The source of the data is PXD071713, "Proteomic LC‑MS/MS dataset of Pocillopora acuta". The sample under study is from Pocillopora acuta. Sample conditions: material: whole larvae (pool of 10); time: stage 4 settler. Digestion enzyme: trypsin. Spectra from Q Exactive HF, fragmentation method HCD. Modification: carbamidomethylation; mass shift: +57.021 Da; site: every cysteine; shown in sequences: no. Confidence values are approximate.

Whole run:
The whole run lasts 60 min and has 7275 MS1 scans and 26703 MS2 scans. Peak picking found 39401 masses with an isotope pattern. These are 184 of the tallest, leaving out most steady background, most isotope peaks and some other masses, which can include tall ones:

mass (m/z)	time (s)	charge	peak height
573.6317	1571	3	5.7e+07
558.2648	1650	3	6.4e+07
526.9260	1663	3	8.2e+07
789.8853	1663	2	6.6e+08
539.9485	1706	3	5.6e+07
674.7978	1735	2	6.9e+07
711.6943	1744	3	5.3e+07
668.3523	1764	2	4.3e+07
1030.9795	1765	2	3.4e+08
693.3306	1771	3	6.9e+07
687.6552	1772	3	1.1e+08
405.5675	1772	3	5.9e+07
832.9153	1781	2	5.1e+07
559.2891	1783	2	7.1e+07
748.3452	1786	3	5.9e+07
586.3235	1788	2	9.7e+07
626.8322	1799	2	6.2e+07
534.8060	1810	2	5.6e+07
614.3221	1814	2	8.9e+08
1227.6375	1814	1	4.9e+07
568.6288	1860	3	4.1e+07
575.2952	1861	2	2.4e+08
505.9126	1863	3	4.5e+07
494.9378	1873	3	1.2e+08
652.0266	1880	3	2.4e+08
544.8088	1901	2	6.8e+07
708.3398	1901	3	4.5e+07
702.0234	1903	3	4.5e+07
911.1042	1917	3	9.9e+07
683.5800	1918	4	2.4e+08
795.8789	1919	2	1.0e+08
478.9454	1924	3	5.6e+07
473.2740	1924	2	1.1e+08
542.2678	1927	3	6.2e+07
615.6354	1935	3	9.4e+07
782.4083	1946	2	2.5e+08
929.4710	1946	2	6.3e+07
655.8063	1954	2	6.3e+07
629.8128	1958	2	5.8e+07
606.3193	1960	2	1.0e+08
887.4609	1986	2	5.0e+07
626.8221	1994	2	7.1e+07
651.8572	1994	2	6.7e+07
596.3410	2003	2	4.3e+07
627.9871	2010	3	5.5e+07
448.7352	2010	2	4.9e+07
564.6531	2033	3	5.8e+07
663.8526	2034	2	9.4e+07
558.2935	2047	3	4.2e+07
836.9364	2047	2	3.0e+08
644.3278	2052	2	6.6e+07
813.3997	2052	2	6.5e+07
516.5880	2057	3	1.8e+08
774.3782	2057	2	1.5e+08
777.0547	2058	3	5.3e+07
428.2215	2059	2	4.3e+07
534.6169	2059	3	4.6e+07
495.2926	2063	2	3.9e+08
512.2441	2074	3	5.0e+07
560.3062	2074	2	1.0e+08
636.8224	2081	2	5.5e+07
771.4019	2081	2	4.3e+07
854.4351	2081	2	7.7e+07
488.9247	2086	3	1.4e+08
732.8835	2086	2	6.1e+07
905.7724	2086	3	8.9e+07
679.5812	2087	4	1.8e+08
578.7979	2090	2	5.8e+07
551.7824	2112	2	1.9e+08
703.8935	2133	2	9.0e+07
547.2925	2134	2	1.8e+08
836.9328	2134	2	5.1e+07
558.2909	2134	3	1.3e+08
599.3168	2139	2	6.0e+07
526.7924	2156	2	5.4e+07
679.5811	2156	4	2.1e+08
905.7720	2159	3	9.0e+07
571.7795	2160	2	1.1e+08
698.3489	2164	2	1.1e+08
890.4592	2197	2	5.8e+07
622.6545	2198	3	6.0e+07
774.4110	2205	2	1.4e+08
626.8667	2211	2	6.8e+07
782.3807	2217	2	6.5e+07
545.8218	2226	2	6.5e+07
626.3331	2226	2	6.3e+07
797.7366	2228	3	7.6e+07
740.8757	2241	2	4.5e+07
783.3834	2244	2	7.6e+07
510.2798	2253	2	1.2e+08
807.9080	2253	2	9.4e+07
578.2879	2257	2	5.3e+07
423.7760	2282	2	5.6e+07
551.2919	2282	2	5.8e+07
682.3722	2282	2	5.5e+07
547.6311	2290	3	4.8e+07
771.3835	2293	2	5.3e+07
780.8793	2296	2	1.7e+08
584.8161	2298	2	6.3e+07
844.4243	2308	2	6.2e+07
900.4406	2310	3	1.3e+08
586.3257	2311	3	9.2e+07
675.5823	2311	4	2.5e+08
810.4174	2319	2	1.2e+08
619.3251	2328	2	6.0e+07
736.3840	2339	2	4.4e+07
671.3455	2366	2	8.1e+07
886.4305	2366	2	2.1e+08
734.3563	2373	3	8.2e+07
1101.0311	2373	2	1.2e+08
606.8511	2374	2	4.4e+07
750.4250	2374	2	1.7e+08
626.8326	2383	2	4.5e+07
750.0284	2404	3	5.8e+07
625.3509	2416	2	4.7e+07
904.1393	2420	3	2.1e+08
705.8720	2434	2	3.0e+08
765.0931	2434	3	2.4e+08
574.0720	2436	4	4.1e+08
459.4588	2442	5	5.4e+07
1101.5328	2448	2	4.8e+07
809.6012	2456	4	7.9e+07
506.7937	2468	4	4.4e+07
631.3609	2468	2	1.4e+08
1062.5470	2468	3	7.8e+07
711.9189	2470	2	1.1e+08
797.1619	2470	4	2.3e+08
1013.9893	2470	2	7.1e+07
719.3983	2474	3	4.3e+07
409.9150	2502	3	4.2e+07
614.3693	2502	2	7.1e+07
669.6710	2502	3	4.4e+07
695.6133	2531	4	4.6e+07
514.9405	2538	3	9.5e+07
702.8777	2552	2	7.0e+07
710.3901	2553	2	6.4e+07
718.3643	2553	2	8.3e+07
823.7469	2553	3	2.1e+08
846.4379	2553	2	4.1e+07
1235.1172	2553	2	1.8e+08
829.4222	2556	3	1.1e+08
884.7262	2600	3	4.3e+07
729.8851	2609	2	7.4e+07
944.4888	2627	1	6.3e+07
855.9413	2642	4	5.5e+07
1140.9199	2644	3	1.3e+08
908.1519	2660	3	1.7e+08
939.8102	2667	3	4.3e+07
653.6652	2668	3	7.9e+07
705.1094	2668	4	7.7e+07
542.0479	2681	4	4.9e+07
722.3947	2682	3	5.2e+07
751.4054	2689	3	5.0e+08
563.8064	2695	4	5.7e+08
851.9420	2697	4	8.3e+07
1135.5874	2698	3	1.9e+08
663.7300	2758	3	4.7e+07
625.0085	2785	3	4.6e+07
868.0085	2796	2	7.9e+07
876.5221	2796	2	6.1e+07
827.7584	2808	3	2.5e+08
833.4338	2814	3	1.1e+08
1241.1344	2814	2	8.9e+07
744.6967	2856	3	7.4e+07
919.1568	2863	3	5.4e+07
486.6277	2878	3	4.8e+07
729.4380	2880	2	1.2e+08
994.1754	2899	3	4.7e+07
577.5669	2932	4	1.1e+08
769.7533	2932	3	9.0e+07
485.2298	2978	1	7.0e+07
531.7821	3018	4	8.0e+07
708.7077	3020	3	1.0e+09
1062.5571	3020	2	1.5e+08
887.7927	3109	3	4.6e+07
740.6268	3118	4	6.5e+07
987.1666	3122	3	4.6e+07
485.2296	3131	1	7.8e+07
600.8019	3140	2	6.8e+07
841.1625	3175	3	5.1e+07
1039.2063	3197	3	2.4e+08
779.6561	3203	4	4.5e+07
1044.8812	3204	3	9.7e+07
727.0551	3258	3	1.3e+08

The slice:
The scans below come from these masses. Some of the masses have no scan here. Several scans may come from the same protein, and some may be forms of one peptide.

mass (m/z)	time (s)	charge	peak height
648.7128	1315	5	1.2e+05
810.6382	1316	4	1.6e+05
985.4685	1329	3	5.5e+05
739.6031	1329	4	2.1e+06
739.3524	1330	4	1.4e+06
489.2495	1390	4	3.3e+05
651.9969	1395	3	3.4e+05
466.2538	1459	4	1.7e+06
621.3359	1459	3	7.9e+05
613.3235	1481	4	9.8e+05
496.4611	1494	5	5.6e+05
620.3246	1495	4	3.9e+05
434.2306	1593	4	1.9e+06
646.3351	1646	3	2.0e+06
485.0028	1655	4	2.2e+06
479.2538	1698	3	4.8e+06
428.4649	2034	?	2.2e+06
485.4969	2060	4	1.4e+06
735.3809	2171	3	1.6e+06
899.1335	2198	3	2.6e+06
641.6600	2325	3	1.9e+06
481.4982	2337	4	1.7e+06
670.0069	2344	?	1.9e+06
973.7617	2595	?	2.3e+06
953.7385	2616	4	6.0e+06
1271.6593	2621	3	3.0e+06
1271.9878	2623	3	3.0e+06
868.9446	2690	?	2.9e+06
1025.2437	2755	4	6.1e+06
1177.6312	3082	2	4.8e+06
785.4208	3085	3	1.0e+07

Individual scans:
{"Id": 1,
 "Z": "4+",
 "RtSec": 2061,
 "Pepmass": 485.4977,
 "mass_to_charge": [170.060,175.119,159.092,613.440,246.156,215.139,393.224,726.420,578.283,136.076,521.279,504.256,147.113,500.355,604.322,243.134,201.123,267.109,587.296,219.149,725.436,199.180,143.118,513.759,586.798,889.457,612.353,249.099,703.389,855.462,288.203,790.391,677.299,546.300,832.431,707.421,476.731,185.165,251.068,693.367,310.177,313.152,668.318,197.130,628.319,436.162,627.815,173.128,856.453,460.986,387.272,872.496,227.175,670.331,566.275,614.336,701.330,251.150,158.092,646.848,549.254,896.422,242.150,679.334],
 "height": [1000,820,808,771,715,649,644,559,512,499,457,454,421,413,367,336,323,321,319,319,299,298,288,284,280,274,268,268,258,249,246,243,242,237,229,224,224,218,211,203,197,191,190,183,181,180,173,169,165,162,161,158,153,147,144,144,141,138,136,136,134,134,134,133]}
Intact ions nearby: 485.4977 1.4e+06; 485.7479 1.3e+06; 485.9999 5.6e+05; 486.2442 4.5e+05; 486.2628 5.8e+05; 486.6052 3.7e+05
What each peak is: 175.119 [y1 +R], 246.156 [y2 +A], 393.224 [y3 +F], 521.279 [y4 +Q], 668.318 [y5 +M(+15.99)], 896.422 [y7 +EV], 566.275 [b4], 586.798 [b9++], 158.092 [y1-NH3], 504.256 [y4-NH3], 604.322 [y5-CH4SO], 703.389 [y6-CH4SO], 832.431 [y7-CH4SO], 677.299 [b5-NH3], 790.391 [b6-NH3], 889.457 [b7-NH3], 513.759 [b8-NH3++], 578.283 [b9-NH3++], 627.815 [b10-NH3++], 701.330 [b11-NH3++], 159.092 [Imm-W], 587.296 [b9++ iso1], 628.319 [b10-NH3++ iso1]
Putative peptide: WEHLQLVHEVM(+15.99)QFAR (confident)
Source protein: Spectrin beta chain (PMEA_00014507, A0AAU9X0S5, Pocillopora meandrina)

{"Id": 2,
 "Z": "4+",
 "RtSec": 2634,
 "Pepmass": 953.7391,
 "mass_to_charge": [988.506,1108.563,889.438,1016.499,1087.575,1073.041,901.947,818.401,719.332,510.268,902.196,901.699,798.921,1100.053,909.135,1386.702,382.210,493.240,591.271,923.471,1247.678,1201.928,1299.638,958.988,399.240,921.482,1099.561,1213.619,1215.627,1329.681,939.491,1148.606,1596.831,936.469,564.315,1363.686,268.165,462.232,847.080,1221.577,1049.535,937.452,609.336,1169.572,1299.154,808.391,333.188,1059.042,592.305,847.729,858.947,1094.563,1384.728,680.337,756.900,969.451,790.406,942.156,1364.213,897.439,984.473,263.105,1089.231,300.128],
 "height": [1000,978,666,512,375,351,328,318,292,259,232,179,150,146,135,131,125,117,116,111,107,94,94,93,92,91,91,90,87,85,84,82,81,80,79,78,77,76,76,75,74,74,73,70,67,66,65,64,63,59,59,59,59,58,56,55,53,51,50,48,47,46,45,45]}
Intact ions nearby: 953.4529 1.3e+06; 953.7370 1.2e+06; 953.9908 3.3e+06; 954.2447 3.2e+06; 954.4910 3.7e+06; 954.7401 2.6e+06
What each peak is: 333.188 [y3 +ASR], 462.232 [y4 +E], 591.271 [y5 +E], 719.332 [y6 +Q], 818.401 [y7 +V], 889.438 [y8 +A], 988.506 [y9 +V], 1087.575 [y10 +V], 1215.627 [y11 +Q], 1329.681 [y12 +N], 1386.702 [y13 +G], 1596.831 [y15 +PL], 798.921 [y15++], 680.337 [b6], 808.391 [b7 +Q], 921.482 [b8 +L], 1049.535 [b9 +Q], 1148.606 [b10 +V], 1247.678 [b11 +V], 1384.728 [b12 +H], 756.900 [b13++ +Q], 858.947 [b15++ +GF], 923.471 [b16++ +E], 958.988 [b17++ +A], 1016.499 [b18++ +D], 1073.041 [b19++ +L], 1108.563 [b20++ +A], 1213.619 [b22++ +PL], 1299.154 [b24++ +GN], 909.135 [b25+++ +Q], 942.156 [b26+++ +V], 790.406 [y15-NH3++], 939.491 [y18-H2O++], 1099.561 [b20-H2O++], 1100.053 [b20-NH3++], 268.165 [internal PLG], 382.210 [internal PLGN], 510.268 [internal PLGNQ], 609.336 [internal PLGNQV]
Putative peptide: DLNSLHQLQVVHQGFEADLAPLGNQVVAVQEEASR (confident)
Source protein: Spectrin beta chain (PMEA_00014507, A0AAU9X0S5, Pocillopora meandrina)

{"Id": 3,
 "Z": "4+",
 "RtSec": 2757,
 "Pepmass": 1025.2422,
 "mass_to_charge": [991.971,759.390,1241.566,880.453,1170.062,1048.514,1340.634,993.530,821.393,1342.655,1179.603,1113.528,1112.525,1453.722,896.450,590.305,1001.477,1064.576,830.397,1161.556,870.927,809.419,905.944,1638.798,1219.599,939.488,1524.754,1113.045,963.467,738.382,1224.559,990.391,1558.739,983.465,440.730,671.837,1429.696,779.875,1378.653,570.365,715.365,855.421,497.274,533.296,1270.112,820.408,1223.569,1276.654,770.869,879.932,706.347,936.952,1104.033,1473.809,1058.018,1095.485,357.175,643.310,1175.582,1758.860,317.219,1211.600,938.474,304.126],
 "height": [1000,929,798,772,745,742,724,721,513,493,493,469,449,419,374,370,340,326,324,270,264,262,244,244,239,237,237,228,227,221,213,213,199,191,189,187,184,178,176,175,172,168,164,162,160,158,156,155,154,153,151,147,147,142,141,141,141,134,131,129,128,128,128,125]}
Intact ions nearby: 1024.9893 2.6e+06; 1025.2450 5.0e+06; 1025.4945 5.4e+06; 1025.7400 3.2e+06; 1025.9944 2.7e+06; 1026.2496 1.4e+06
What each peak is: 317.219 [y3 +AVK], 533.296 [y5 +SE], 759.390 [y7 +PE], 896.450 [y8 +H], 1112.525 [y10 +SE], 1241.566 [y11 +E], 1340.634 [y12 +V], 1453.722 [y13 +L], 1524.754 [y14 +A], 1638.798 [y15 +N], 855.421 [y16++ +A], 905.944 [y17++ +T], 963.467 [y18++ +D], 991.971 [y19++ +G], 1048.514 [y20++ +L], 1113.045 [y21++ +E], 1170.062 [y22++ +N], 1219.599 [y23++ +V], 1270.112 [y24++ +T], 738.382 [b6], 809.419 [b7 +A], 880.453 [b8 +A], 440.730 [b8++], 993.530 [b9 +I], 497.274 [b9++], 1064.576 [b10 +A], 1179.603 [b11 +D], 590.305 [b11++], 1342.655 [b12 +Y], 671.837 [b12++], 1429.696 [b13 +S], 1558.739 [b14 +E], 779.875 [b14++], 830.397 [b15++ +T], 1758.860 [b16 +V], 879.932 [b16++], 936.952 [b17++ +N], 1001.477 [b18++ +E], 1058.018 [b19++ +L], 1113.528 [b31+++], 1223.569 [y11-H2O], 983.465 [y19-NH3++], 1104.033 [y21-H2O++], 706.347 [b13-H2O++], 770.869 [b14-H2O++], 821.393 [b15-H2O++], 870.927 [b16-H2O++], 357.175 [internal NEL]
Putative peptide: KHETLEAAIADYSETVNELGDTANALVESEHPESEAVK picked at isotope +1 (confident)
Source protein: Spectrin beta chain (PMEA_00014507, A0AAU9X0S5, Pocillopora meandrina)

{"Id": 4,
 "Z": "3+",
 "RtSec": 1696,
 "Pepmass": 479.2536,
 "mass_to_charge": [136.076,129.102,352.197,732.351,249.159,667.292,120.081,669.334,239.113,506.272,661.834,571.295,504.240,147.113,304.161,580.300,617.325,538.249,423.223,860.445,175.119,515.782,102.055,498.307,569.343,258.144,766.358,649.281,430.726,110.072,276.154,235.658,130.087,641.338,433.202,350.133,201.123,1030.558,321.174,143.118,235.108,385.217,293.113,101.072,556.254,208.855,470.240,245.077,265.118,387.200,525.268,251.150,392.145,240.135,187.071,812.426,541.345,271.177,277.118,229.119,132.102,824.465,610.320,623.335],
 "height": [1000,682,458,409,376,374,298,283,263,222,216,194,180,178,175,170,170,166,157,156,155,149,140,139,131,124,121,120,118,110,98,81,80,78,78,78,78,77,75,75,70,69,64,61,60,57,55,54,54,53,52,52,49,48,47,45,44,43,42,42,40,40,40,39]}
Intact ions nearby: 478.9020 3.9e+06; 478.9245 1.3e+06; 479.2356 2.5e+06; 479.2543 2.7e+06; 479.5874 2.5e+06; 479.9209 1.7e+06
What each peak is: 175.119 [y1 +R], 304.161 [y2 +E], 433.202 [y3 +E], 504.240 [y4 +A], 617.325 [y5 +L], 732.351 [y6 +D], 860.445 [y7 +K], 430.726 [y7++], 1030.558 [y9 +GL], 515.782 [y9++], 580.300 [y10++ +E], 387.200 [y10+++], 661.834 [y11++ +Y], 571.295 [y10-H2O++], 249.159 [a2], 350.133 [internal YEG], 102.055 [Imm-E], 136.076 [Imm-Y]
Putative peptide: LYEGLKDLAEER (confident)
Source protein: Spectrin beta chain (PMEA_00014507, A0AAU9X0S5, Pocillopora meandrina)
Probable second peptide in the scan: THLPGYVEDFEK/3 at m/z 478.90, with 147.113 [y1], 239.113 [b2], 276.154 [y2], 352.197 [b3], 423.223 [y3], 506.272 [b5], 538.249 [y4], 667.292 [y5], 669.334 [b6], 766.358 [y6]

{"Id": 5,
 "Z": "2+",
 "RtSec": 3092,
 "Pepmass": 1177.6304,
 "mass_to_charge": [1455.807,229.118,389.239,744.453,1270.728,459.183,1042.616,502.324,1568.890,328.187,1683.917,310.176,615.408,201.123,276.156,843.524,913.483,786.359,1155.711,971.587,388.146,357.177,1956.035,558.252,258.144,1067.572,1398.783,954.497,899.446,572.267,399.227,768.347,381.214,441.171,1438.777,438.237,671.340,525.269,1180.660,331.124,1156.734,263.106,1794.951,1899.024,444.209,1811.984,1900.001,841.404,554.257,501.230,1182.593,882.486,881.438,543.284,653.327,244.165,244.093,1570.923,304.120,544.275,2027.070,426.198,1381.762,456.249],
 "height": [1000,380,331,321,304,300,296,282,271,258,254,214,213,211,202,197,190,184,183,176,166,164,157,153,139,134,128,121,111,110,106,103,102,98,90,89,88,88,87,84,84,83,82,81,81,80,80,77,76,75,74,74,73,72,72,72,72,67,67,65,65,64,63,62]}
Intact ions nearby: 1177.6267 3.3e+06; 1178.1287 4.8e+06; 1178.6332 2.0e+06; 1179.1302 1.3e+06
What each peak is: 276.156 [y2 +EK], 389.239 [y3 +I], 502.324 [y4 +L], 615.408 [y5 +L], 744.453 [y6 +E], 843.524 [y7 +V], 971.587 [y8 +Q], 1042.616 [y9 +A], 1155.711 [y10 +L], 1270.728 [y11 +D], 1398.783 [y12 +Q], 1455.807 [y13 +G], 1568.890 [y14 +I], 1683.917 [y15 +D], 1811.984 [y16 +Q], 1899.024 [y17 +S], 1956.035 [y18 +G], 2027.070 [y19 +A], 229.118 [b2 +EV], 328.187 [b3 +V], 399.227 [b4 +A], 456.249 [b5 +G], 543.284 [b6 +S], 671.340 [b7 +Q], 786.359 [b8 +D], 899.446 [b9 +I], 258.144 [y2-H2O], 1381.762 [y12-NH3], 1438.777 [y13-NH3], 1794.951 [y16-NH3], 310.176 [b3-H2O], 381.214 [b4-H2O], 438.237 [b5-H2O], 525.269 [b6-H2O], 653.327 [b7-H2O], 768.347 [b8-H2O], 881.438 [b9-H2O], 201.123 [a2], 244.093 [internal QD], 331.124 [internal SQD], 357.177 [internal QDI], 388.146 [internal GSQD], 444.209 [internal SQDI]
Putative peptide: EVVAGSQDIGQDLAQVELLIEK (confident)
Source protein: Spectrin beta chain (PMEA_00014507, A0AAU9X0S5, Pocillopora meandrina)

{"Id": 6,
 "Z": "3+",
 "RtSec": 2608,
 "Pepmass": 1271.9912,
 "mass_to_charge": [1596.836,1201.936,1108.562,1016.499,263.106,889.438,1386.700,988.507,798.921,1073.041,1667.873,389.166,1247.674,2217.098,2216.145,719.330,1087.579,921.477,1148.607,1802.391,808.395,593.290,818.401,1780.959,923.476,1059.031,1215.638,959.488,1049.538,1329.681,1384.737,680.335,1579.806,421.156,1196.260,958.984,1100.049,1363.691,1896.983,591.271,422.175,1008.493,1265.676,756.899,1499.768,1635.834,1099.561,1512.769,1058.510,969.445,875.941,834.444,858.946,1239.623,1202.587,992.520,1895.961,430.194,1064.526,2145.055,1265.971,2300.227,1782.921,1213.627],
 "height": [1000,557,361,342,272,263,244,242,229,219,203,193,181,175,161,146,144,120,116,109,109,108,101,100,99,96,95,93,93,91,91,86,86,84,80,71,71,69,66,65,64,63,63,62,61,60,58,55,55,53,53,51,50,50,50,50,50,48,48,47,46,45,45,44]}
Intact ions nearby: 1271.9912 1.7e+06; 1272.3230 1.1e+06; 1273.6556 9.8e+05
What each peak is: 591.271 [y5], 719.330 [y6 +Q], 818.401 [y7 +V], 889.438 [y8 +A], 988.507 [y9 +V], 1087.579 [y10 +V], 1215.638 [y11 +Q], 1329.681 [y12 +N], 1386.700 [y13 +G], 1596.836 [y15 +PL], 798.921 [y15++], 1667.873 [y16 +A], 834.444 [y16++], 1780.959 [y17 +L], 430.194 [b4], 680.335 [b6 +LH], 808.395 [b7 +Q], 921.477 [b8 +L], 1049.538 [b9 +Q], 1148.607 [b10 +V], 1247.674 [b11 +V], 1384.737 [b12 +H], 756.899 [b13++ +Q], 858.946 [b15++ +GF], 958.984 [b17++ +EA], 1016.499 [b18++ +D], 1073.041 [b19++ +L], 1108.562 [b20++ +A], 1213.627 [b22++ +PL], 1579.806 [y15-NH3], 1064.526 [b19-NH3++], 1099.561 [b20-H2O++], 1100.049 [b20-NH3++], 959.488 [b17++ iso1]
Putative peptide: DLNSLHQLQVVHQGFEADLAPLGNQVVAVQEEASR picked at isotope +2 (confident)
Source protein: Spectrin beta chain (PMEA_00014507, A0AAU9X0S5, Pocillopora meandrina)

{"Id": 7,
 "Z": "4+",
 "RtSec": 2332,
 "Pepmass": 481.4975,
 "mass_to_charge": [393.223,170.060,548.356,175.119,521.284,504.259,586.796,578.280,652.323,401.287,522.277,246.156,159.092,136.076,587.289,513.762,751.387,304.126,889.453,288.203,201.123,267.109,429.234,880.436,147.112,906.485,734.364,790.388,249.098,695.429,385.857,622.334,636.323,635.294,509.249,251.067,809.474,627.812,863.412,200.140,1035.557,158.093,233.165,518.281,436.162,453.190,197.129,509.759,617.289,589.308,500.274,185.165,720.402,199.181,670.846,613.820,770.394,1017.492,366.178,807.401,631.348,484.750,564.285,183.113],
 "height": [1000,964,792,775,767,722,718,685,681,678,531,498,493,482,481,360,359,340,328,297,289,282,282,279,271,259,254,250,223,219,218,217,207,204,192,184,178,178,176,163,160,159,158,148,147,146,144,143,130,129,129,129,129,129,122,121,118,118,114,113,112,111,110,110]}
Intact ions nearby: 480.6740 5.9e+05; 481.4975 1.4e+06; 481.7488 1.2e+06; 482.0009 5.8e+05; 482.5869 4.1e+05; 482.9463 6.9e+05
Relative to scan 1, this peptide measures about 16.00 Da lighter. The peaks in common include scan 1's b9++, y1, y2, y3 and y4. Moved by the same mass: scan 1's y5 to 652.323, y7 to 880.436.
What each peak is: 175.119 [y1 +R], 246.156 [y2 +A], 393.223 [y3 +F], 521.284 [y4 +Q], 652.323 [y5 +M], 751.387 [y6 +V], 880.436 [y7 +E], 1017.492 [y8 +H], 509.249 [y8++], 453.190 [b3 +WEH], 906.485 [b7], 522.277 [b8++ +H], 586.796 [b9++ +E], 636.323 [b10++ +V], 158.093 [y1-NH3], 504.259 [y4-NH3], 635.294 [y5-NH3], 734.364 [y6-NH3], 863.412 [y7-NH3], 670.846 [y11-NH3++], 790.388 [b6-NH3], 889.453 [b7-NH3], 513.762 [b8-NH3++], 578.280 [b9-NH3++], 627.812 [b10-NH3++], 249.098 [internal EH-H2O], 267.109 [internal EH], 366.178 [internal VHE], 159.092 [Imm-W]
Putative peptide: WEHLQLVHEVMQFAR (confident)
Source protein: Spectrin beta chain (PMEA_00014507, A0AAU9X0S5, Pocillopora meandrina)

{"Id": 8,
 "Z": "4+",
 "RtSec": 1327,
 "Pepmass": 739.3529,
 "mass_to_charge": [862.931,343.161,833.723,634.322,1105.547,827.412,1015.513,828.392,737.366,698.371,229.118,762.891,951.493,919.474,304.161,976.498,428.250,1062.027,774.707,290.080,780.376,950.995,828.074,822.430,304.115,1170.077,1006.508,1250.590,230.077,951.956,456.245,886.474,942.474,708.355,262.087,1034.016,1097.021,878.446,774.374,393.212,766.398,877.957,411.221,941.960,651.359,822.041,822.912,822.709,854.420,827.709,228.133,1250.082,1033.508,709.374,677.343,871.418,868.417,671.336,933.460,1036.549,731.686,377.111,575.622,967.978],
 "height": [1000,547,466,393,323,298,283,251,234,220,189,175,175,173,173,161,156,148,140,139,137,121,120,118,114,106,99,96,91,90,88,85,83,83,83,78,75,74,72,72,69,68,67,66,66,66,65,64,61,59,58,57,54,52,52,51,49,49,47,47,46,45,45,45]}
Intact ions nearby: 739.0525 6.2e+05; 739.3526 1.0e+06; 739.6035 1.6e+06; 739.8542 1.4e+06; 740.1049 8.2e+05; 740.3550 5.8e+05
What each peak is: 304.161 [y2 +ER], 634.322 [y10++], 698.371 [y11++ +K], 762.891 [y12++ +E], 827.412 [y13++ +E], 862.931 [y14++ +A], 575.622 [y14+++], 919.474 [y15++ +I], 976.498 [y16++ +N], 1033.508 [y17++ +N], 1062.027 [y18++ +G], 708.355 [y18+++], 1105.547 [y19++ +S], 737.366 [y19+++], 780.376 [y20+++ +E], 1250.082 [y21++ +C], 833.723 [y21+++], 871.418 [y22+++ +I], 229.118 [b2 +LD], 343.161 [b3 +N], 456.245 [b4 +I], 854.420 [y14-NH3++], 967.978 [y16-NH3++], 1097.021 [y19-NH3++], 428.250 [a4], 228.133 [internal NI], 230.077 [internal DN], 262.087 [internal CE-CO], 290.080 [internal CE], 377.111 [internal CES], 1034.016 [y17++ iso1], 1250.590 [y21++ iso1]
Putative peptide: LDNICESGNNIAEEKPQNRPEIEER (confident)
Source protein: Spectrin beta chain (PMEA_00014507, A0AAU9X0S5, Pocillopora meandrina)

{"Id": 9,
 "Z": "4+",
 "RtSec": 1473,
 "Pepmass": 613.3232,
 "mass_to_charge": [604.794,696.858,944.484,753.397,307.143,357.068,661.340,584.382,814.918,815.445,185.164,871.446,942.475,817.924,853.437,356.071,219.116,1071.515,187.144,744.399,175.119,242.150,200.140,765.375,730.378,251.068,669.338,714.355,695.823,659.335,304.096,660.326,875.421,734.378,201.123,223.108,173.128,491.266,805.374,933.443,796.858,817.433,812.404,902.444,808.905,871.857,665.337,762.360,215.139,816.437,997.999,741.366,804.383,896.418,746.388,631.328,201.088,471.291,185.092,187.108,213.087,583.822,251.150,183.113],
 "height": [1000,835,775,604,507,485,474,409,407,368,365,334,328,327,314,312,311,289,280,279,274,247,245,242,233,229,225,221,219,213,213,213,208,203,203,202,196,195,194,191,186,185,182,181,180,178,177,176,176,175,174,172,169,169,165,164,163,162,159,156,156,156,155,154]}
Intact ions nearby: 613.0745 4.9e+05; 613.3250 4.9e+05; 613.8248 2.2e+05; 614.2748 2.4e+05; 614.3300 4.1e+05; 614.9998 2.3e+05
What each peak is: 307.143 [y2 +CK], 491.266 [y4 +AI], 734.378 [y6 +KD], 871.446 [y7 +H], 942.475 [y8 +A], 1071.515 [y9 +E], 604.794 [y10++ +H], 661.340 [y11++ +I], 696.858 [y12++ +A], 753.397 [y13++ +I], 817.924 [y14++ +E], 853.437 [y15++ +A], 933.443 [y16++ +C], 660.326 [y17+++ +L], 471.291 [b4], 584.382 [b5 +L], 744.399 [b6 +C], 815.445 [b7 +A], 944.484 [b8 +E], 808.905 [y14-H2O++], 187.144 [internal TL-CO], 201.088 [internal AE], 215.139 [internal TL], 242.150 [internal LQ], 251.150 [internal IH]
Putative peptide: KLQTLCAEIAIHEAHKDAICK picked at isotope +1 (confident)
Source protein: Spectrin beta chain (PMEA_00014507, A0AAU9X0S5, Pocillopora meandrina)

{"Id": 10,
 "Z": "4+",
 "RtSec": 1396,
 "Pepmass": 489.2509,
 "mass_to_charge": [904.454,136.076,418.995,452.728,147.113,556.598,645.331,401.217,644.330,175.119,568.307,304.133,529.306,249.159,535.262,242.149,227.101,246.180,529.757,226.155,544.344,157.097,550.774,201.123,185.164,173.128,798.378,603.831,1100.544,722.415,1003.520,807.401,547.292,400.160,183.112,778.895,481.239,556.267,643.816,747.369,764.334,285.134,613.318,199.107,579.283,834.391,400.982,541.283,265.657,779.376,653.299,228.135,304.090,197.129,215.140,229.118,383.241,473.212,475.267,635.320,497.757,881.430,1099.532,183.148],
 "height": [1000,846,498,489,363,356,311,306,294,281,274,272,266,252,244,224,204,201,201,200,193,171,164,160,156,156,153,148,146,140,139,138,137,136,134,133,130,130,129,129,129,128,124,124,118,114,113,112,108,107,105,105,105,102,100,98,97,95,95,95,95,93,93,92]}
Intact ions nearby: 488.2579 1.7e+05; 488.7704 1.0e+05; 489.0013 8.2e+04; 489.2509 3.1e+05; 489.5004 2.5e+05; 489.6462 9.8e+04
What each peak is: 175.119 [y1 +R], 541.283 [y4 +HQT], 798.378 [y6 +EQ], 473.212 [y7++ +M(+15.99)], 529.757 [y8++ +L], 579.283 [y9++ +V], 643.816 [y10++ +E], 568.307 [b6], 497.757 [y8-CH4SO++], 547.292 [y9-CH4SO++], 183.112 [b2-NH3], 199.107 [b4-NH3++], 881.430 [b16-NH3++]
Putative peptide: AKDVPGVEVLM(+15.99)EQHQTR picked at isotope +1 (fairly confident)
Source protein: Spectrin beta chain (PMEA_00014507, A0AAU9X0S5, Pocillopora meandrina)

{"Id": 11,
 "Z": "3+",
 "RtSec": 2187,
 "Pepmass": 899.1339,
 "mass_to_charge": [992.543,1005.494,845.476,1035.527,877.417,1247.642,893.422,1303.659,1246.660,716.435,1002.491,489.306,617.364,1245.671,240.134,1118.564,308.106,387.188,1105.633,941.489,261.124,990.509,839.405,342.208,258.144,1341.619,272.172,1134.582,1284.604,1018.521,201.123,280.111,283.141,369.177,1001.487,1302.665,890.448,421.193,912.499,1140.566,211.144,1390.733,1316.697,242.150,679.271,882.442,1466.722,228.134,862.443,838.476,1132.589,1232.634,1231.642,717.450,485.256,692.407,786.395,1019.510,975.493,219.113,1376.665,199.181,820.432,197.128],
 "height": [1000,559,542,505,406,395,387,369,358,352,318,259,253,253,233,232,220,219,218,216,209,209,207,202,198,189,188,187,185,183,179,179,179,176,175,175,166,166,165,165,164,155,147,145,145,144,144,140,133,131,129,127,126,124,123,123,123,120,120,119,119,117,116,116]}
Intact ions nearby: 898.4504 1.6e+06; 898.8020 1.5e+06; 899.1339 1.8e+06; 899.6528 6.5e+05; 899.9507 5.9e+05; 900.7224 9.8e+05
What each peak is: 489.306 [y4], 617.364 [y5 +Q], 716.435 [y6 +V], 845.476 [y7 +E], 992.543 [y8 +F], 1105.633 [y9 +L], 1390.733 [y12 +GNN], 258.144 [b2 +EK], 387.188 [b3 +E], 838.476 [b7], 1303.659 [b11], 1316.697 [y11-NH3], 240.134 [b2-H2O], 369.177 [b3-H2O], 692.407 [b6-H2O]
Putative peptide: EKEPLLQSTNYGNNLFEVQTLQK picked at isotope +2 (fairly confident)
Source protein: Spectrin beta chain (PMEA_00014507, A0AAU9X0S5, Pocillopora meandrina)

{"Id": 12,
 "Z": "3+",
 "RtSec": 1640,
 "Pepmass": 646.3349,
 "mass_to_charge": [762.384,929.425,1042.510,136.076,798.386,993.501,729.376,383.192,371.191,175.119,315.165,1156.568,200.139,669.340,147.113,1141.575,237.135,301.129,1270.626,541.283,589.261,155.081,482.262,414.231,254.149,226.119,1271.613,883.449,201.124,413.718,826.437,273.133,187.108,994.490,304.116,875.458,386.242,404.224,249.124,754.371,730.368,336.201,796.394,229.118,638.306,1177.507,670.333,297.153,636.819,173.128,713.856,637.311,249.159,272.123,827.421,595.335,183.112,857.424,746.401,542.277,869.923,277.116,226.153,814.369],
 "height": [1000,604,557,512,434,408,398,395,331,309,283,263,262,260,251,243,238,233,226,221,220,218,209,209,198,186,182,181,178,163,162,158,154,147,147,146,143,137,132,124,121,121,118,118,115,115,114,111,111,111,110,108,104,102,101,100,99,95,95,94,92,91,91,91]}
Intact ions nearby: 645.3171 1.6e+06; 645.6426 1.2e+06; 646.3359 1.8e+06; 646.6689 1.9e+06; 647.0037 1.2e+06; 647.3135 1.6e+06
What each peak is: 175.119 [y1 +R], 404.224 [y3 +QT], 541.283 [y4 +H], 669.340 [y5 +Q], 798.386 [y6 +E], 929.425 [y7 +M], 1042.510 [y8 +L], 1141.575 [y9 +V], 1270.626 [y10 +E], 713.856 [y12++ +GV], 762.384 [y13++ +P], 200.139 [b2 +AK], 315.165 [b3 +D], 414.231 [b4 +V], 183.112 [b2-NH3], 297.153 [b3-H2O], 254.149 [internal VPG], 383.192 [internal PGVE], 482.262 [internal PGVEV]
Putative peptide: AKDVPGVEVLMEQHQTR (confident)
Source protein: Spectrin beta chain (PMEA_00014507, A0AAU9X0S5, Pocillopora meandrina)
Probable second peptide in the scan: VHVEFSDEKDSVSLEGPPQEVEK/4 at m/z 646.82, with 147.113 [y1], 237.135 [b2], 336.201 [b3], 729.376 [y6], 814.369 [b7], 883.449 [y8]

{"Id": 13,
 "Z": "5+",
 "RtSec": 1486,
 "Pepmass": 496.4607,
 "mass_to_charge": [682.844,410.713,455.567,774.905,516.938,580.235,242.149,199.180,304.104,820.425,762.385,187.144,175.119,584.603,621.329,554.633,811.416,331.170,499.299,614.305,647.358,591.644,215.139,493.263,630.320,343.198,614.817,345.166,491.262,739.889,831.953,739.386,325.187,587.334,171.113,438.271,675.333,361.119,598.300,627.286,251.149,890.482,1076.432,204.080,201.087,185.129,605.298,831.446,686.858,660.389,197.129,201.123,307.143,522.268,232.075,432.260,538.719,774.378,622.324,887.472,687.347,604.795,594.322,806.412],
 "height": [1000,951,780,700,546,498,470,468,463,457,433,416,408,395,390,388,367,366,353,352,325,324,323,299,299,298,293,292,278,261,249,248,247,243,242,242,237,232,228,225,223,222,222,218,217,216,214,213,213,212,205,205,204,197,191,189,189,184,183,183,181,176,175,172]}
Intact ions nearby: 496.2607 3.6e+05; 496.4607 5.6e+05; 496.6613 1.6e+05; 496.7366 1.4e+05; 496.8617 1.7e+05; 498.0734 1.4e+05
What each peak is: 175.119 [y1 +R], 647.358 [y5], 762.385 [y6 +D], 890.482 [y7 +K], 614.305 [y10++ +EAH], 682.844 [y11++ +H], 455.567 [y11+++], 739.386 [y12++ +I], 493.263 [y12+++], 774.905 [y13++ +A], 516.938 [y13+++], 831.446 [y14++ +I], 554.633 [y14+++], 621.329 [y16+++ +AE], 242.149 [b2 +LQ], 343.198 [b3 +T], 687.347 [b6 +LCA], 887.472 [y15-NH3++], 325.187 [b3-H2O], 438.271 [b4-H2O], 598.300 [b5-H2O], 361.119 [internal CAE], 739.889 [y12++ iso1], 831.953 [y14++ iso1]
Putative peptide: LQTLCAEIAIHEAHKDAICKR picked at isotope +1 (confident)
Source protein: Spectrin beta chain (PMEA_00014507, A0AAU9X0S5, Pocillopora meandrina)

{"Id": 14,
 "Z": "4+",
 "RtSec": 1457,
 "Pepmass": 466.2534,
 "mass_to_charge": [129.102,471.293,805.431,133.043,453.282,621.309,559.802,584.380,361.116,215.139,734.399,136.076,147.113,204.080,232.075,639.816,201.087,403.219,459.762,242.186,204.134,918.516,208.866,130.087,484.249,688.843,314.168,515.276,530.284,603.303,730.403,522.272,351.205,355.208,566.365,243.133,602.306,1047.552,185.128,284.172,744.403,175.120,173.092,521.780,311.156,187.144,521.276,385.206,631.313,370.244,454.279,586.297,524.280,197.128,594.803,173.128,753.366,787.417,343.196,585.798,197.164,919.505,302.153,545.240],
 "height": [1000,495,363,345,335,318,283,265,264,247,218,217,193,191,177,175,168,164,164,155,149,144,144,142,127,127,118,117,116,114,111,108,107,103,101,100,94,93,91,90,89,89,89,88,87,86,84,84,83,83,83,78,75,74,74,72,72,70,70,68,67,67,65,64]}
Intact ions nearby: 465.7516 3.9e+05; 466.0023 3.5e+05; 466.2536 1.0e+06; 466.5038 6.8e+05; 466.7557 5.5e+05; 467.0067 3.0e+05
What each peak is: 147.113 [y1 +K], 284.172 [y2 +H], 355.208 [y3 +A], 484.249 [y4 +E], 621.309 [y5 +H], 311.156 [y5++], 734.399 [y6 +I], 805.431 [y7 +A], 403.219 [y7++], 918.516 [y8 +I], 459.762 [y8++], 1047.552 [y9 +E], 524.280 [y9++], 559.802 [y10++ +A], 639.816 [y11++ +C], 242.186 [b2 +KL], 370.244 [b3 +Q], 471.293 [b4 +T], 584.380 [b5 +L], 744.403 [b6 +C], 129.102 [y1-H2O], 130.087 [y1-NH3], 603.303 [y5-H2O], 302.153 [y5-H2O++], 787.417 [y7-H2O], 515.276 [y9-H2O++], 453.282 [b4-H2O], 566.365 [b5-H2O], 173.092 [internal AE-CO], 185.128 [internal IA], 187.144 [internal TL-CO], 197.128 [internal TL-H2O], 201.087 [internal AE], 204.080 [internal CA-CO], 215.139 [internal TL], 232.075 [internal CA], 243.133 [internal EI], 314.168 [internal AEI], 343.196 [internal LQT], 361.116 [internal CAE], 385.206 [internal AEIA], 133.043 [Imm-C(cam)]
Putative peptide: KLQTLCAEIAIHEAHK (confident)
Source protein: Spectrin beta chain (PMEA_00014507, A0AAU9X0S5, Pocillopora meandrina)

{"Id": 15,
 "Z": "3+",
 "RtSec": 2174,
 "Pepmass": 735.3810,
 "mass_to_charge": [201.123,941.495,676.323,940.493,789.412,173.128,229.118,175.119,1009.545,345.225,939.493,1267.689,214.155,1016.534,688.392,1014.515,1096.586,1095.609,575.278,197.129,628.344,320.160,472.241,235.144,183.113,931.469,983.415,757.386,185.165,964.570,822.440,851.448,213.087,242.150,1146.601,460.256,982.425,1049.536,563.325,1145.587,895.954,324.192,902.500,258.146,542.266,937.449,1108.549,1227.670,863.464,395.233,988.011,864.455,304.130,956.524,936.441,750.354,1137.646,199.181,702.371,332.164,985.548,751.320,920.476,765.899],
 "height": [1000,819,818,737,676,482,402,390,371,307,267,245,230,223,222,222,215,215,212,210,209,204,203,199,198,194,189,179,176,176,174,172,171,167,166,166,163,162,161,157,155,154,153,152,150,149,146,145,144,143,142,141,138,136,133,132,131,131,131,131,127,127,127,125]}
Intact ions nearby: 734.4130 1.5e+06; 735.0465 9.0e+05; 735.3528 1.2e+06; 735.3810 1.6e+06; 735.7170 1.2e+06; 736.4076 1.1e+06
What each peak is: 175.119 [y1 +R], 345.225 [y3 +LG], 460.256 [y4 +D], 575.278 [y5 +D], 676.323 [y6 +T], 789.412 [y7 +L], 902.500 [y8 +L], 1016.534 [y9 +N], 1145.587 [y10 +E], 765.899 [y13++ +QEK], 822.440 [y14++ +I], 895.954 [y15++ +M(+15.99)], 931.469 [y16++ +A], 988.011 [y17++ +L], 229.118 [b2 +EV], 628.344 [y11-H2O++], 757.386 [y13-NH3++], 324.192 [b3-H2O], 395.233 [b4-H2O], 542.266 [b5-H2O], 201.123 [a2], 214.155 [internal IQ-CO], 242.150 [internal IQ], 258.146 [internal EK], 332.164 [internal LAM(+15.99)], 1146.601 [y10 iso1]
Putative peptide: EVLAM(+15.99)IQEKENLLTDDLGR picked at isotope +1 (confident)
Source protein: Spectrin beta chain (PMEA_00014507, A0AAU9X0S5, Pocillopora meandrina)

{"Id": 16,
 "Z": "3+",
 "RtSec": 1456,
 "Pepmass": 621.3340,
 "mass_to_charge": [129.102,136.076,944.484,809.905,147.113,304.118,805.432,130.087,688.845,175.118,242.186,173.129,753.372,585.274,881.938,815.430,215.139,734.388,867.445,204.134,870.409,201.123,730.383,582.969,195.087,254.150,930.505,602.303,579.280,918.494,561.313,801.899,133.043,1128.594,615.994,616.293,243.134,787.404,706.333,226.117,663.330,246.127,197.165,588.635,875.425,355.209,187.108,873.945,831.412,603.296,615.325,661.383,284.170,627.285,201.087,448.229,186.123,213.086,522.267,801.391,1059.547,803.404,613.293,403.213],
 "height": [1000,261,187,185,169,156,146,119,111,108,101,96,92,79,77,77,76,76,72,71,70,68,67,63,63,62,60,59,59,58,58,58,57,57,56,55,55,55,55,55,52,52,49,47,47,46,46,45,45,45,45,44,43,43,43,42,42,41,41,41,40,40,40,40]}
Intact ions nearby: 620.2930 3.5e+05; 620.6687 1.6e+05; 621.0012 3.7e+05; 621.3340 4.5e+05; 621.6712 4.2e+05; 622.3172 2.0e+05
Same neutral mass as scan 14, in a different charge state and at about the same time. Shared peaks include that scan's b2, y1, y2, y3, y6, y7 and y7++.
What each peak is: 147.113 [y1 +K], 284.170 [y2 +H], 355.209 [y3 +A], 734.388 [y6 +IHE], 805.432 [y7 +A], 403.213 [y7++], 918.494 [y8 +I], 867.445 [y15++], 242.186 [b2 +KL], 815.430 [b7], 944.484 [b8 +E], 1128.594 [b10 +IA], 129.102 [y1-H2O], 130.087 [y1-NH3], 603.296 [y5-H2O], 787.404 [y7-H2O], 801.899 [y14-H2O++], 615.325 [p-H2O+++], 133.043 [Imm-C(cam)]
Putative peptide: KLQTLCAEIAIHEAHK (confident)
Source protein: Spectrin beta chain (PMEA_00014507, A0AAU9X0S5, Pocillopora meandrina)

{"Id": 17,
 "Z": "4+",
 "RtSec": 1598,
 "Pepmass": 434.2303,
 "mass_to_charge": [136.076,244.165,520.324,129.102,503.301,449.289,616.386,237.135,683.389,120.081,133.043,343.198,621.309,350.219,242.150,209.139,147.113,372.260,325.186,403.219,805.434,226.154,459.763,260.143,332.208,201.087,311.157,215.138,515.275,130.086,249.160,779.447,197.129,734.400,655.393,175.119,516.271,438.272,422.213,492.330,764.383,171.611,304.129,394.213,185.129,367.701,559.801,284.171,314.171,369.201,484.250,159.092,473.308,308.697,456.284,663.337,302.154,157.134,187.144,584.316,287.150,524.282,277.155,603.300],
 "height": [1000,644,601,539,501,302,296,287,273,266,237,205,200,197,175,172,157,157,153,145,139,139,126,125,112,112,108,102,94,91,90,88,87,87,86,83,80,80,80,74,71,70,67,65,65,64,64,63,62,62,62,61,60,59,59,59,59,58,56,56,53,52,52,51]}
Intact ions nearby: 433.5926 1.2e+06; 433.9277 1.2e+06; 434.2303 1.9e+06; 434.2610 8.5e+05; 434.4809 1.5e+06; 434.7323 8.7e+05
Compared with scan 16, the neutral mass is about 128.09 Da lighter. Recurring here: that scan's y1, y2, y6, y7 and y7++.
What each peak is: 147.113 [y1 +K], 284.171 [y2 +H], 484.250 [y4 +EA], 621.309 [y5 +H], 311.157 [y5++], 734.400 [y6 +I], 367.701 [y6++], 805.434 [y7 +A], 403.219 [y7++], 459.763 [y8++ +I], 524.282 [y9++ +E], 559.801 [y10++ +A], 242.150 [b2 +LQ], 343.198 [b3 +T], 456.284 [b4 +L], 129.102 [y1-H2O], 130.086 [y1-NH3], 603.300 [y5-H2O], 302.154 [y5-H2O++], 394.213 [y7-H2O++], 515.275 [y9-H2O++], 325.186 [b3-H2O], 438.272 [b4-H2O], 314.171 [internal AEI], 133.043 [Imm-C(cam)]
Putative peptide: LQTLCAEIAIHEAHK (confident)
Source protein: Spectrin beta chain (PMEA_00014507, A0AAU9X0S5, Pocillopora meandrina)

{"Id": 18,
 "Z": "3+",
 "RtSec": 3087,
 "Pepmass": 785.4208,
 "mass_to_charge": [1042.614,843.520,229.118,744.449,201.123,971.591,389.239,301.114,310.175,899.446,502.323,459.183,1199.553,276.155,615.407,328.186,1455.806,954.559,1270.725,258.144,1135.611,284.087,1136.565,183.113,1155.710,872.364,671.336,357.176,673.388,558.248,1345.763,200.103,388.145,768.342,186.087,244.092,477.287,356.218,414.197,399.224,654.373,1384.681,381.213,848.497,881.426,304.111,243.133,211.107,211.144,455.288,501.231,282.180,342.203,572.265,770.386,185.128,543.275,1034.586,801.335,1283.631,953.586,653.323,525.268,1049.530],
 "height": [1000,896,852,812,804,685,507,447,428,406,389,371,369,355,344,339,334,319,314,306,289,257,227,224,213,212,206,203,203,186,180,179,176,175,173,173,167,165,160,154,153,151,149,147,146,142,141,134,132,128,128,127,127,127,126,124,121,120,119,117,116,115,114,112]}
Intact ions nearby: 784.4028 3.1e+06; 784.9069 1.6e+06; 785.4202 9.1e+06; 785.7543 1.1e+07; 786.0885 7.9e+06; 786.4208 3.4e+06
The same neutral mass as scan 5, in a different charge state and at about the same time. Recurring here: scan 5's y3, y4, y5, y6, y7, y9, y11 and y13.
What each peak is: 276.155 [y2 +EK], 389.239 [y3 +I], 502.323 [y4 +L], 615.407 [y5 +L], 744.449 [y6 +E], 843.520 [y7 +V], 1042.614 [y9 +AQ], 1270.725 [y11 +DL], 1455.806 [y13 +GQ], 229.118 [b2 +EV], 328.186 [b3 +V], 399.224 [b4 +A], 543.275 [b6 +GS], 671.336 [b7 +Q], 899.446 [b9 +DI], 1199.553 [b12 +GQD], 258.144 [y2-H2O], 954.559 [y8-NH3], 477.287 [y8-H2O++], 211.107 [b2-H2O], 310.175 [b3-H2O], 381.213 [b4-H2O], 525.268 [b6-H2O], 653.323 [b7-H2O], 201.123 [a2], 185.128 [internal LA], 186.087 [internal GQ], 200.103 [internal AQ], 243.133 [internal EL], 244.092 [internal QD], 301.114 [internal GQD], 342.203 [internal VEL], 356.218 [internal ELL], 357.176 [internal QDI], 388.145 [internal GSQD], 414.197 [internal QDIG], 455.288 [internal VELL]
Putative peptide: EVVAGSQDIGQDLAQVELLIEK (confident)
Source protein: Spectrin beta chain (PMEA_00014507, A0AAU9X0S5, Pocillopora meandrina)

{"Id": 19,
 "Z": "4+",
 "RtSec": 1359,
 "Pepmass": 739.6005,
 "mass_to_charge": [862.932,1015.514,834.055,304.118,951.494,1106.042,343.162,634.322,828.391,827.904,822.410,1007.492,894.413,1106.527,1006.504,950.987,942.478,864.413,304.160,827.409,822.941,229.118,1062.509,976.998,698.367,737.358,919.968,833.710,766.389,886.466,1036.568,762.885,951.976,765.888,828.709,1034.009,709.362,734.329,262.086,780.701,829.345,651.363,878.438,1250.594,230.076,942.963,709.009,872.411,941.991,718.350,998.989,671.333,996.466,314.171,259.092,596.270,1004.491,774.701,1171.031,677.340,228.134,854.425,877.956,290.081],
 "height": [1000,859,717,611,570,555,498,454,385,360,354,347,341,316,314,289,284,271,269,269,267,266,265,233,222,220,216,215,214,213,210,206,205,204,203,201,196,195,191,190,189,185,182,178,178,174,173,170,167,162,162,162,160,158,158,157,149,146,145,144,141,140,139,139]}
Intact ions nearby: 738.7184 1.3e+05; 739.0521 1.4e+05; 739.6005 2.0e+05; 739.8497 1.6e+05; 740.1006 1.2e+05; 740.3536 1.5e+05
Compared with scan 8, this peptide measures about 0.99 Da heavier. Shared peaks include scan 8's b2, b3, y2, y10++, y11++, y12++, y13++ and y14++. Shifted by that mass, divided by the ion's charge: scan 8's y16++ to 976.998, y17++ to 1034.009, y18++ to 1062.509, y19++ to 1106.042, y20+++ to 780.701.
What each peak is: 304.160 [y2 +ER], 634.322 [y10++], 698.367 [y11++ +K], 762.885 [y12++ +E], 827.409 [y13++ +E], 862.932 [y14++ +A], 976.998 [y16++ +N(+0.98)I], 1034.009 [y17++ +N], 1062.509 [y18++ +G], 1106.042 [y19++ +S], 780.701 [y20+++ +E], 1250.594 [y21++ +C], 834.055 [y21+++], 229.118 [b2 +LD], 343.162 [b3 +N], 854.425 [y14-NH3++], 314.171 [internal IAE], 827.904 [y13++ iso1]
Putative peptide: LDNICESGNN(+0.98)IAEEKPQNRPEIEER (tentative); LDNICESGN(+0.98)NIAEEKPQNRPEIEER (doubtful)
Same sequence; the site is what is uncertain.
Source protein: Spectrin beta chain (PMEA_00014507, A0AAU9X0S5, Pocillopora meandrina)

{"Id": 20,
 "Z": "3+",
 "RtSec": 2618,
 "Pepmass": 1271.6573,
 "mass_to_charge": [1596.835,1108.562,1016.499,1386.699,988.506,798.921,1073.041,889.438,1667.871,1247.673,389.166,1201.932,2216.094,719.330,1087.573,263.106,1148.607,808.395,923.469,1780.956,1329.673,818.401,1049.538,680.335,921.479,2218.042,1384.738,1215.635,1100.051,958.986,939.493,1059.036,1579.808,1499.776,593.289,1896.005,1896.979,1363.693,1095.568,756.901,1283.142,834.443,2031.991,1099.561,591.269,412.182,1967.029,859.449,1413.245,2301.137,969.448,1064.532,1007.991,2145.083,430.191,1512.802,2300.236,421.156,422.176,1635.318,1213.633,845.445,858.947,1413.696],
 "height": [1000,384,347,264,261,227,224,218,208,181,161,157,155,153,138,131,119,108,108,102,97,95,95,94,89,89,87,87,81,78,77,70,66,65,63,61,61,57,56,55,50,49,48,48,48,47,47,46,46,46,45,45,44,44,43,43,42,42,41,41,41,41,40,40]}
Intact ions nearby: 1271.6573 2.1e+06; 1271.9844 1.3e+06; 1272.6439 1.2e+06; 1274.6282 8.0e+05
What each peak is: 591.269 [y5], 719.330 [y6 +Q], 818.401 [y7 +V], 889.438 [y8 +A], 988.506 [y9 +V], 1087.573 [y10 +V], 1215.635 [y11 +Q], 1329.673 [y12 +N], 1386.699 [y13 +G], 1499.776 [y14 +L], 1596.835 [y15 +P], 798.921 [y15++], 1667.871 [y16 +A], 834.443 [y16++], 1780.956 [y17 +L], 1896.005 [y18 +D], 1967.029 [y19 +A], 1283.142 [y24++], 1635.318 [y30++], 430.191 [b4], 680.335 [b6 +LH], 808.395 [b7 +Q], 921.479 [b8 +L], 1049.538 [b9 +Q], 1148.607 [b10 +V], 1247.673 [b11 +V], 1384.738 [b12 +H], 1512.802 [b13 +Q], 756.901 [b13++], 858.947 [b15++ +GF], 923.469 [b16++ +E], 958.986 [b17++ +A], 2031.991 [b18 +D], 1016.499 [b18++], 2145.083 [b19 +L], 1073.041 [b19++], 2216.094 [b20 +A], 1108.562 [b20++], 1213.633 [b22++ +PL], 1579.808 [y15-NH3], 939.493 [y18-H2O++], 412.182 [b4-H2O], 1007.991 [b18-NH3++], 1064.532 [b19-NH3++], 1099.561 [b20-H2O++], 1100.051 [b20-NH3++], 859.449 [b15++ iso1]
Putative peptide: DLNSLHQLQVVHQGFEADLAPLGNQVVAVQEEASR picked at isotope +1 (confident)
Source protein: Spectrin beta chain (PMEA_00014507, A0AAU9X0S5, Pocillopora meandrina)

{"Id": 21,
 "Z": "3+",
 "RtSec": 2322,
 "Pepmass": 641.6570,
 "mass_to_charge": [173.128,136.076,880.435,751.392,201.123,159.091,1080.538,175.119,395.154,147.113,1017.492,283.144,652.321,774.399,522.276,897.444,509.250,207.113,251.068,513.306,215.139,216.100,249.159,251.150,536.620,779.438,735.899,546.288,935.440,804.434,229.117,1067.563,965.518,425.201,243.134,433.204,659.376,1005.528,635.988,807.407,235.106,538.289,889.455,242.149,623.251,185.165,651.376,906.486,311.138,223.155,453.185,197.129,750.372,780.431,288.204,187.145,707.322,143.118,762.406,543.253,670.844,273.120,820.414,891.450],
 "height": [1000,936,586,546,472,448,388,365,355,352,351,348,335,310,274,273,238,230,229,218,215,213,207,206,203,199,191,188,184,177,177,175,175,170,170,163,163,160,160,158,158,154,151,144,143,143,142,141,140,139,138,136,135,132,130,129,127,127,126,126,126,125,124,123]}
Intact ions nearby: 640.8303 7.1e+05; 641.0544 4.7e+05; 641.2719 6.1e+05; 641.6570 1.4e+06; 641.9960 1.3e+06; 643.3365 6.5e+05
The same neutral mass as scan 7, in a different charge state and at about the same time. Recurring here: that scan's b7, b8++, y1, y5, y6, y7, y8 and y8++.
What each peak is: 175.119 [y1 +R], 652.321 [y5], 751.392 [y6 +V], 880.435 [y7 +E], 1017.492 [y8 +H], 509.250 [y8++], 735.899 [y12++], 804.434 [y13++ +H], 536.620 [y13+++], 453.185 [b3 +WEH], 807.407 [b6 +LQL], 906.486 [b7 +V], 522.276 [b8++ +H], 670.844 [y11-NH3++], 889.455 [b7-NH3], 635.988 [p-NH3+++], 159.091 [Imm-W]
Putative peptide: WEHLQLVHEVMQFAR (fairly confident)
Source protein: Spectrin beta chain (PMEA_00014507, A0AAU9X0S5, Pocillopora meandrina)

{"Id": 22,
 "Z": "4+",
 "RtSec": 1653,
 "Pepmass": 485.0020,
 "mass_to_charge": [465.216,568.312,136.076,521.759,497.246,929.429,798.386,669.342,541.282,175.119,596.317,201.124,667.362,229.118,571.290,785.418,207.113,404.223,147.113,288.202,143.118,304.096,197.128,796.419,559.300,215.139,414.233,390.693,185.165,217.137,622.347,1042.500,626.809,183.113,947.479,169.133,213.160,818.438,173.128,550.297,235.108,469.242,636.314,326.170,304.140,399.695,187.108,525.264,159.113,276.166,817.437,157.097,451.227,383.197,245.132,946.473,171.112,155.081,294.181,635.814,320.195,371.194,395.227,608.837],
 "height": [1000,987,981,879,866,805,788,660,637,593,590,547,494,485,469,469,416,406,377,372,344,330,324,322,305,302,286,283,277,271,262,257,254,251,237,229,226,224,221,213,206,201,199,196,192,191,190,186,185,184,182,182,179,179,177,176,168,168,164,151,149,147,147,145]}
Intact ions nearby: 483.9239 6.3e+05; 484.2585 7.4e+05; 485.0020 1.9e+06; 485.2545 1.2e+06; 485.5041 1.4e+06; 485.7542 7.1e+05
The same neutral mass as scan 12, in a different charge state and at about the same time. Recurring here: scan 12's b4, y1, y3, y4, y5, y6, y7 and y8.
What each peak is: 175.119 [y1 +R], 276.166 [y2 +T], 404.223 [y3 +Q], 541.282 [y4 +H], 669.342 [y5 +Q], 798.386 [y6 +E], 399.695 [y6++], 929.429 [y7 +M], 465.216 [y7++], 1042.500 [y8 +L], 521.759 [y8++], 571.290 [y9++ +V], 635.814 [y10++ +E], 414.233 [b4], 568.312 [b6 +PG], 796.419 [b8 +VE], 326.170 [y5-H2O++], 390.693 [y6-H2O++], 626.809 [y10-H2O++], 183.113 [b2-NH3], 550.297 [b6-H2O], 155.081 [internal PG], 157.097 [internal GV], 169.133 [internal VP-CO], 185.165 [internal VL-CO], 197.128 [internal VP], 201.124 [internal VE-CO], 213.160 [internal VL], 217.137 [internal LM-CO], 229.118 [internal VE], 245.132 [internal LM], 636.314 [y10++ iso1]
Putative peptide: AKDVPGVEVLMEQHQTR (confident)
Source protein: Spectrin beta chain (PMEA_00014507, A0AAU9X0S5, Pocillopora meandrina)

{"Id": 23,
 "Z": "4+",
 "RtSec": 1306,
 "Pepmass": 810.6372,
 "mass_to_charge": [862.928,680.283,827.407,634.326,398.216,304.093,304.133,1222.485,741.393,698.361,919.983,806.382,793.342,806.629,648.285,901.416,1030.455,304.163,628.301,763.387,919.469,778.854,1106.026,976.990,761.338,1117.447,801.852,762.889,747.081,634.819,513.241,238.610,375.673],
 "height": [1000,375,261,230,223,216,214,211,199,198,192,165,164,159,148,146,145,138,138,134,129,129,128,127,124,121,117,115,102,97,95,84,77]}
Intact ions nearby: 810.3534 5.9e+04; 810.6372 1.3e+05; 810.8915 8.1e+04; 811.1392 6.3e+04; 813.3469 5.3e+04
Against scan 8, this peptide measures about 285.14 Da heavier. Shared peaks include scan 8's y2, y10++, y11++, y12++, y13++, y14++ and y15++. Moved by the same mass: that scan's b3 to 628.301 (b5 here), b4 to 741.393 (b6 here).
What each peak is: 304.163 [y2 +ER], 634.326 [y10++], 698.361 [y11++ +K], 762.889 [y12++ +E], 827.407 [y13++ +E], 862.928 [y14++ +A], 919.469 [y15++ +I], 628.301 [b5], 741.393 [b6 +I], 901.416 [b7 +C], 1030.455 [b8 +E], 806.382 [p-NH3++++], 763.387 [y12++ iso1], 806.629 [p-NH3++++ iso1]
Putative peptide: ERLDNICESGNNIAEEKPQNRPEIEER (fairly confident)
Source protein: Spectrin beta chain (PMEA_00014507, A0AAU9X0S5, Pocillopora meandrina)

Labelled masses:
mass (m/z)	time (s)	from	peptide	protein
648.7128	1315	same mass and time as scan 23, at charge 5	ERLDNICESGNNIAEEKPQNRPEIEER	Spectrin beta chain (A0AAU9X0S5)
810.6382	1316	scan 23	ERLDNICESGNNIAEEKPQNRPEIEER	Spectrin beta chain (A0AAU9X0S5)
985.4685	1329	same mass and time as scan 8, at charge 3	LDNICESGNNIAEEKPQNRPEIEER	Spectrin beta chain (A0AAU9X0S5)
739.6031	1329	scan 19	LDNICESGNN(+0.98)IAEEKPQNRPEIEER (site uncertain)	Spectrin beta chain (A0AAU9X0S5)
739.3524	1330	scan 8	LDNICESGNNIAEEKPQNRPEIEER	Spectrin beta chain (A0AAU9X0S5)
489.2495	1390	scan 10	AKDVPGVEVLM(+15.99)EQHQTR picked at isotope +1	Spectrin beta chain (A0AAU9X0S5)
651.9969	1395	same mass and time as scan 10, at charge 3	AKDVPGVEVLM(+15.99)EQHQTR picked at isotope +1	Spectrin beta chain (A0AAU9X0S5)
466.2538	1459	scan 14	KLQTLCAEIAIHEAHK	Spectrin beta chain (A0AAU9X0S5)
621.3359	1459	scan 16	KLQTLCAEIAIHEAHK	Spectrin beta chain (A0AAU9X0S5)
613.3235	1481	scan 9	KLQTLCAEIAIHEAHKDAICK picked at isotope +1	Spectrin beta chain (A0AAU9X0S5)
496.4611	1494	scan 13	LQTLCAEIAIHEAHKDAICKR picked at isotope +1	Spectrin beta chain (A0AAU9X0S5)
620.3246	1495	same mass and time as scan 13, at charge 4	LQTLCAEIAIHEAHKDAICKR picked at isotope +1	Spectrin beta chain (A0AAU9X0S5)
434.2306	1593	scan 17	LQTLCAEIAIHEAHK	Spectrin beta chain (A0AAU9X0S5)
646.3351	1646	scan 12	AKDVPGVEVLMEQHQTR	Spectrin beta chain (A0AAU9X0S5)
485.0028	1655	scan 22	AKDVPGVEVLMEQHQTR	Spectrin beta chain (A0AAU9X0S5)
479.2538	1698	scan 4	LYEGLKDLAEER	Spectrin beta chain (A0AAU9X0S5)
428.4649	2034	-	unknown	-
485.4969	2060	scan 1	WEHLQLVHEVM(+15.99)QFAR	Spectrin beta chain (A0AAU9X0S5)
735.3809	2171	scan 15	EVLAM(+15.99)IQEKENLLTDDLGR picked at isotope +1	Spectrin beta chain (A0AAU9X0S5)
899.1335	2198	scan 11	EKEPLLQSTNYGNNLFEVQTLQK picked at isotope +2	Spectrin beta chain (A0AAU9X0S5)
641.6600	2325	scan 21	WEHLQLVHEVMQFAR	Spectrin beta chain (A0AAU9X0S5)
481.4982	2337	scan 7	WEHLQLVHEVMQFAR	Spectrin beta chain (A0AAU9X0S5)
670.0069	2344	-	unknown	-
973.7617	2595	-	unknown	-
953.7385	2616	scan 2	DLNSLHQLQVVHQGFEADLAPLGNQVVAVQEEASR	Spectrin beta chain (A0AAU9X0S5)
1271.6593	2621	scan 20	DLNSLHQLQVVHQGFEADLAPLGNQVVAVQEEASR picked at isotope +1	Spectrin beta chain (A0AAU9X0S5)
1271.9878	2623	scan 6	DLNSLHQLQVVHQGFEADLAPLGNQVVAVQEEASR picked at isotope +2	Spectrin beta chain (A0AAU9X0S5)
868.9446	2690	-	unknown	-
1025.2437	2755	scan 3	KHETLEAAIADYSETVNELGDTANALVESEHPESEAVK picked at isotope +1	Spectrin beta chain (A0AAU9X0S5)
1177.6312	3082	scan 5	EVVAGSQDIGQDLAQVELLIEK	Spectrin beta chain (A0AAU9X0S5)
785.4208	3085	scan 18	EVVAGSQDIGQDLAQVELLIEK	Spectrin beta chain (A0AAU9X0S5)

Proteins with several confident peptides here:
- Scans 1, 2, 3, 4, 5, 6, 7, 8, 9, 10, 11, 12, 13, 14, 15, 16, 17, 18, 19, 20, 21, 22 and 23: 14 peptides of Spectrin beta chain (PMEA_00014507, A0AAU9X0S5, Pocillopora meandrina). These scans cover residues 1397-1423, 1573-1617, 1702-1739, 1748-1759, 1787-1808, 1885-1938, 2009-2025 and 2079-2093 of its 2393 residues.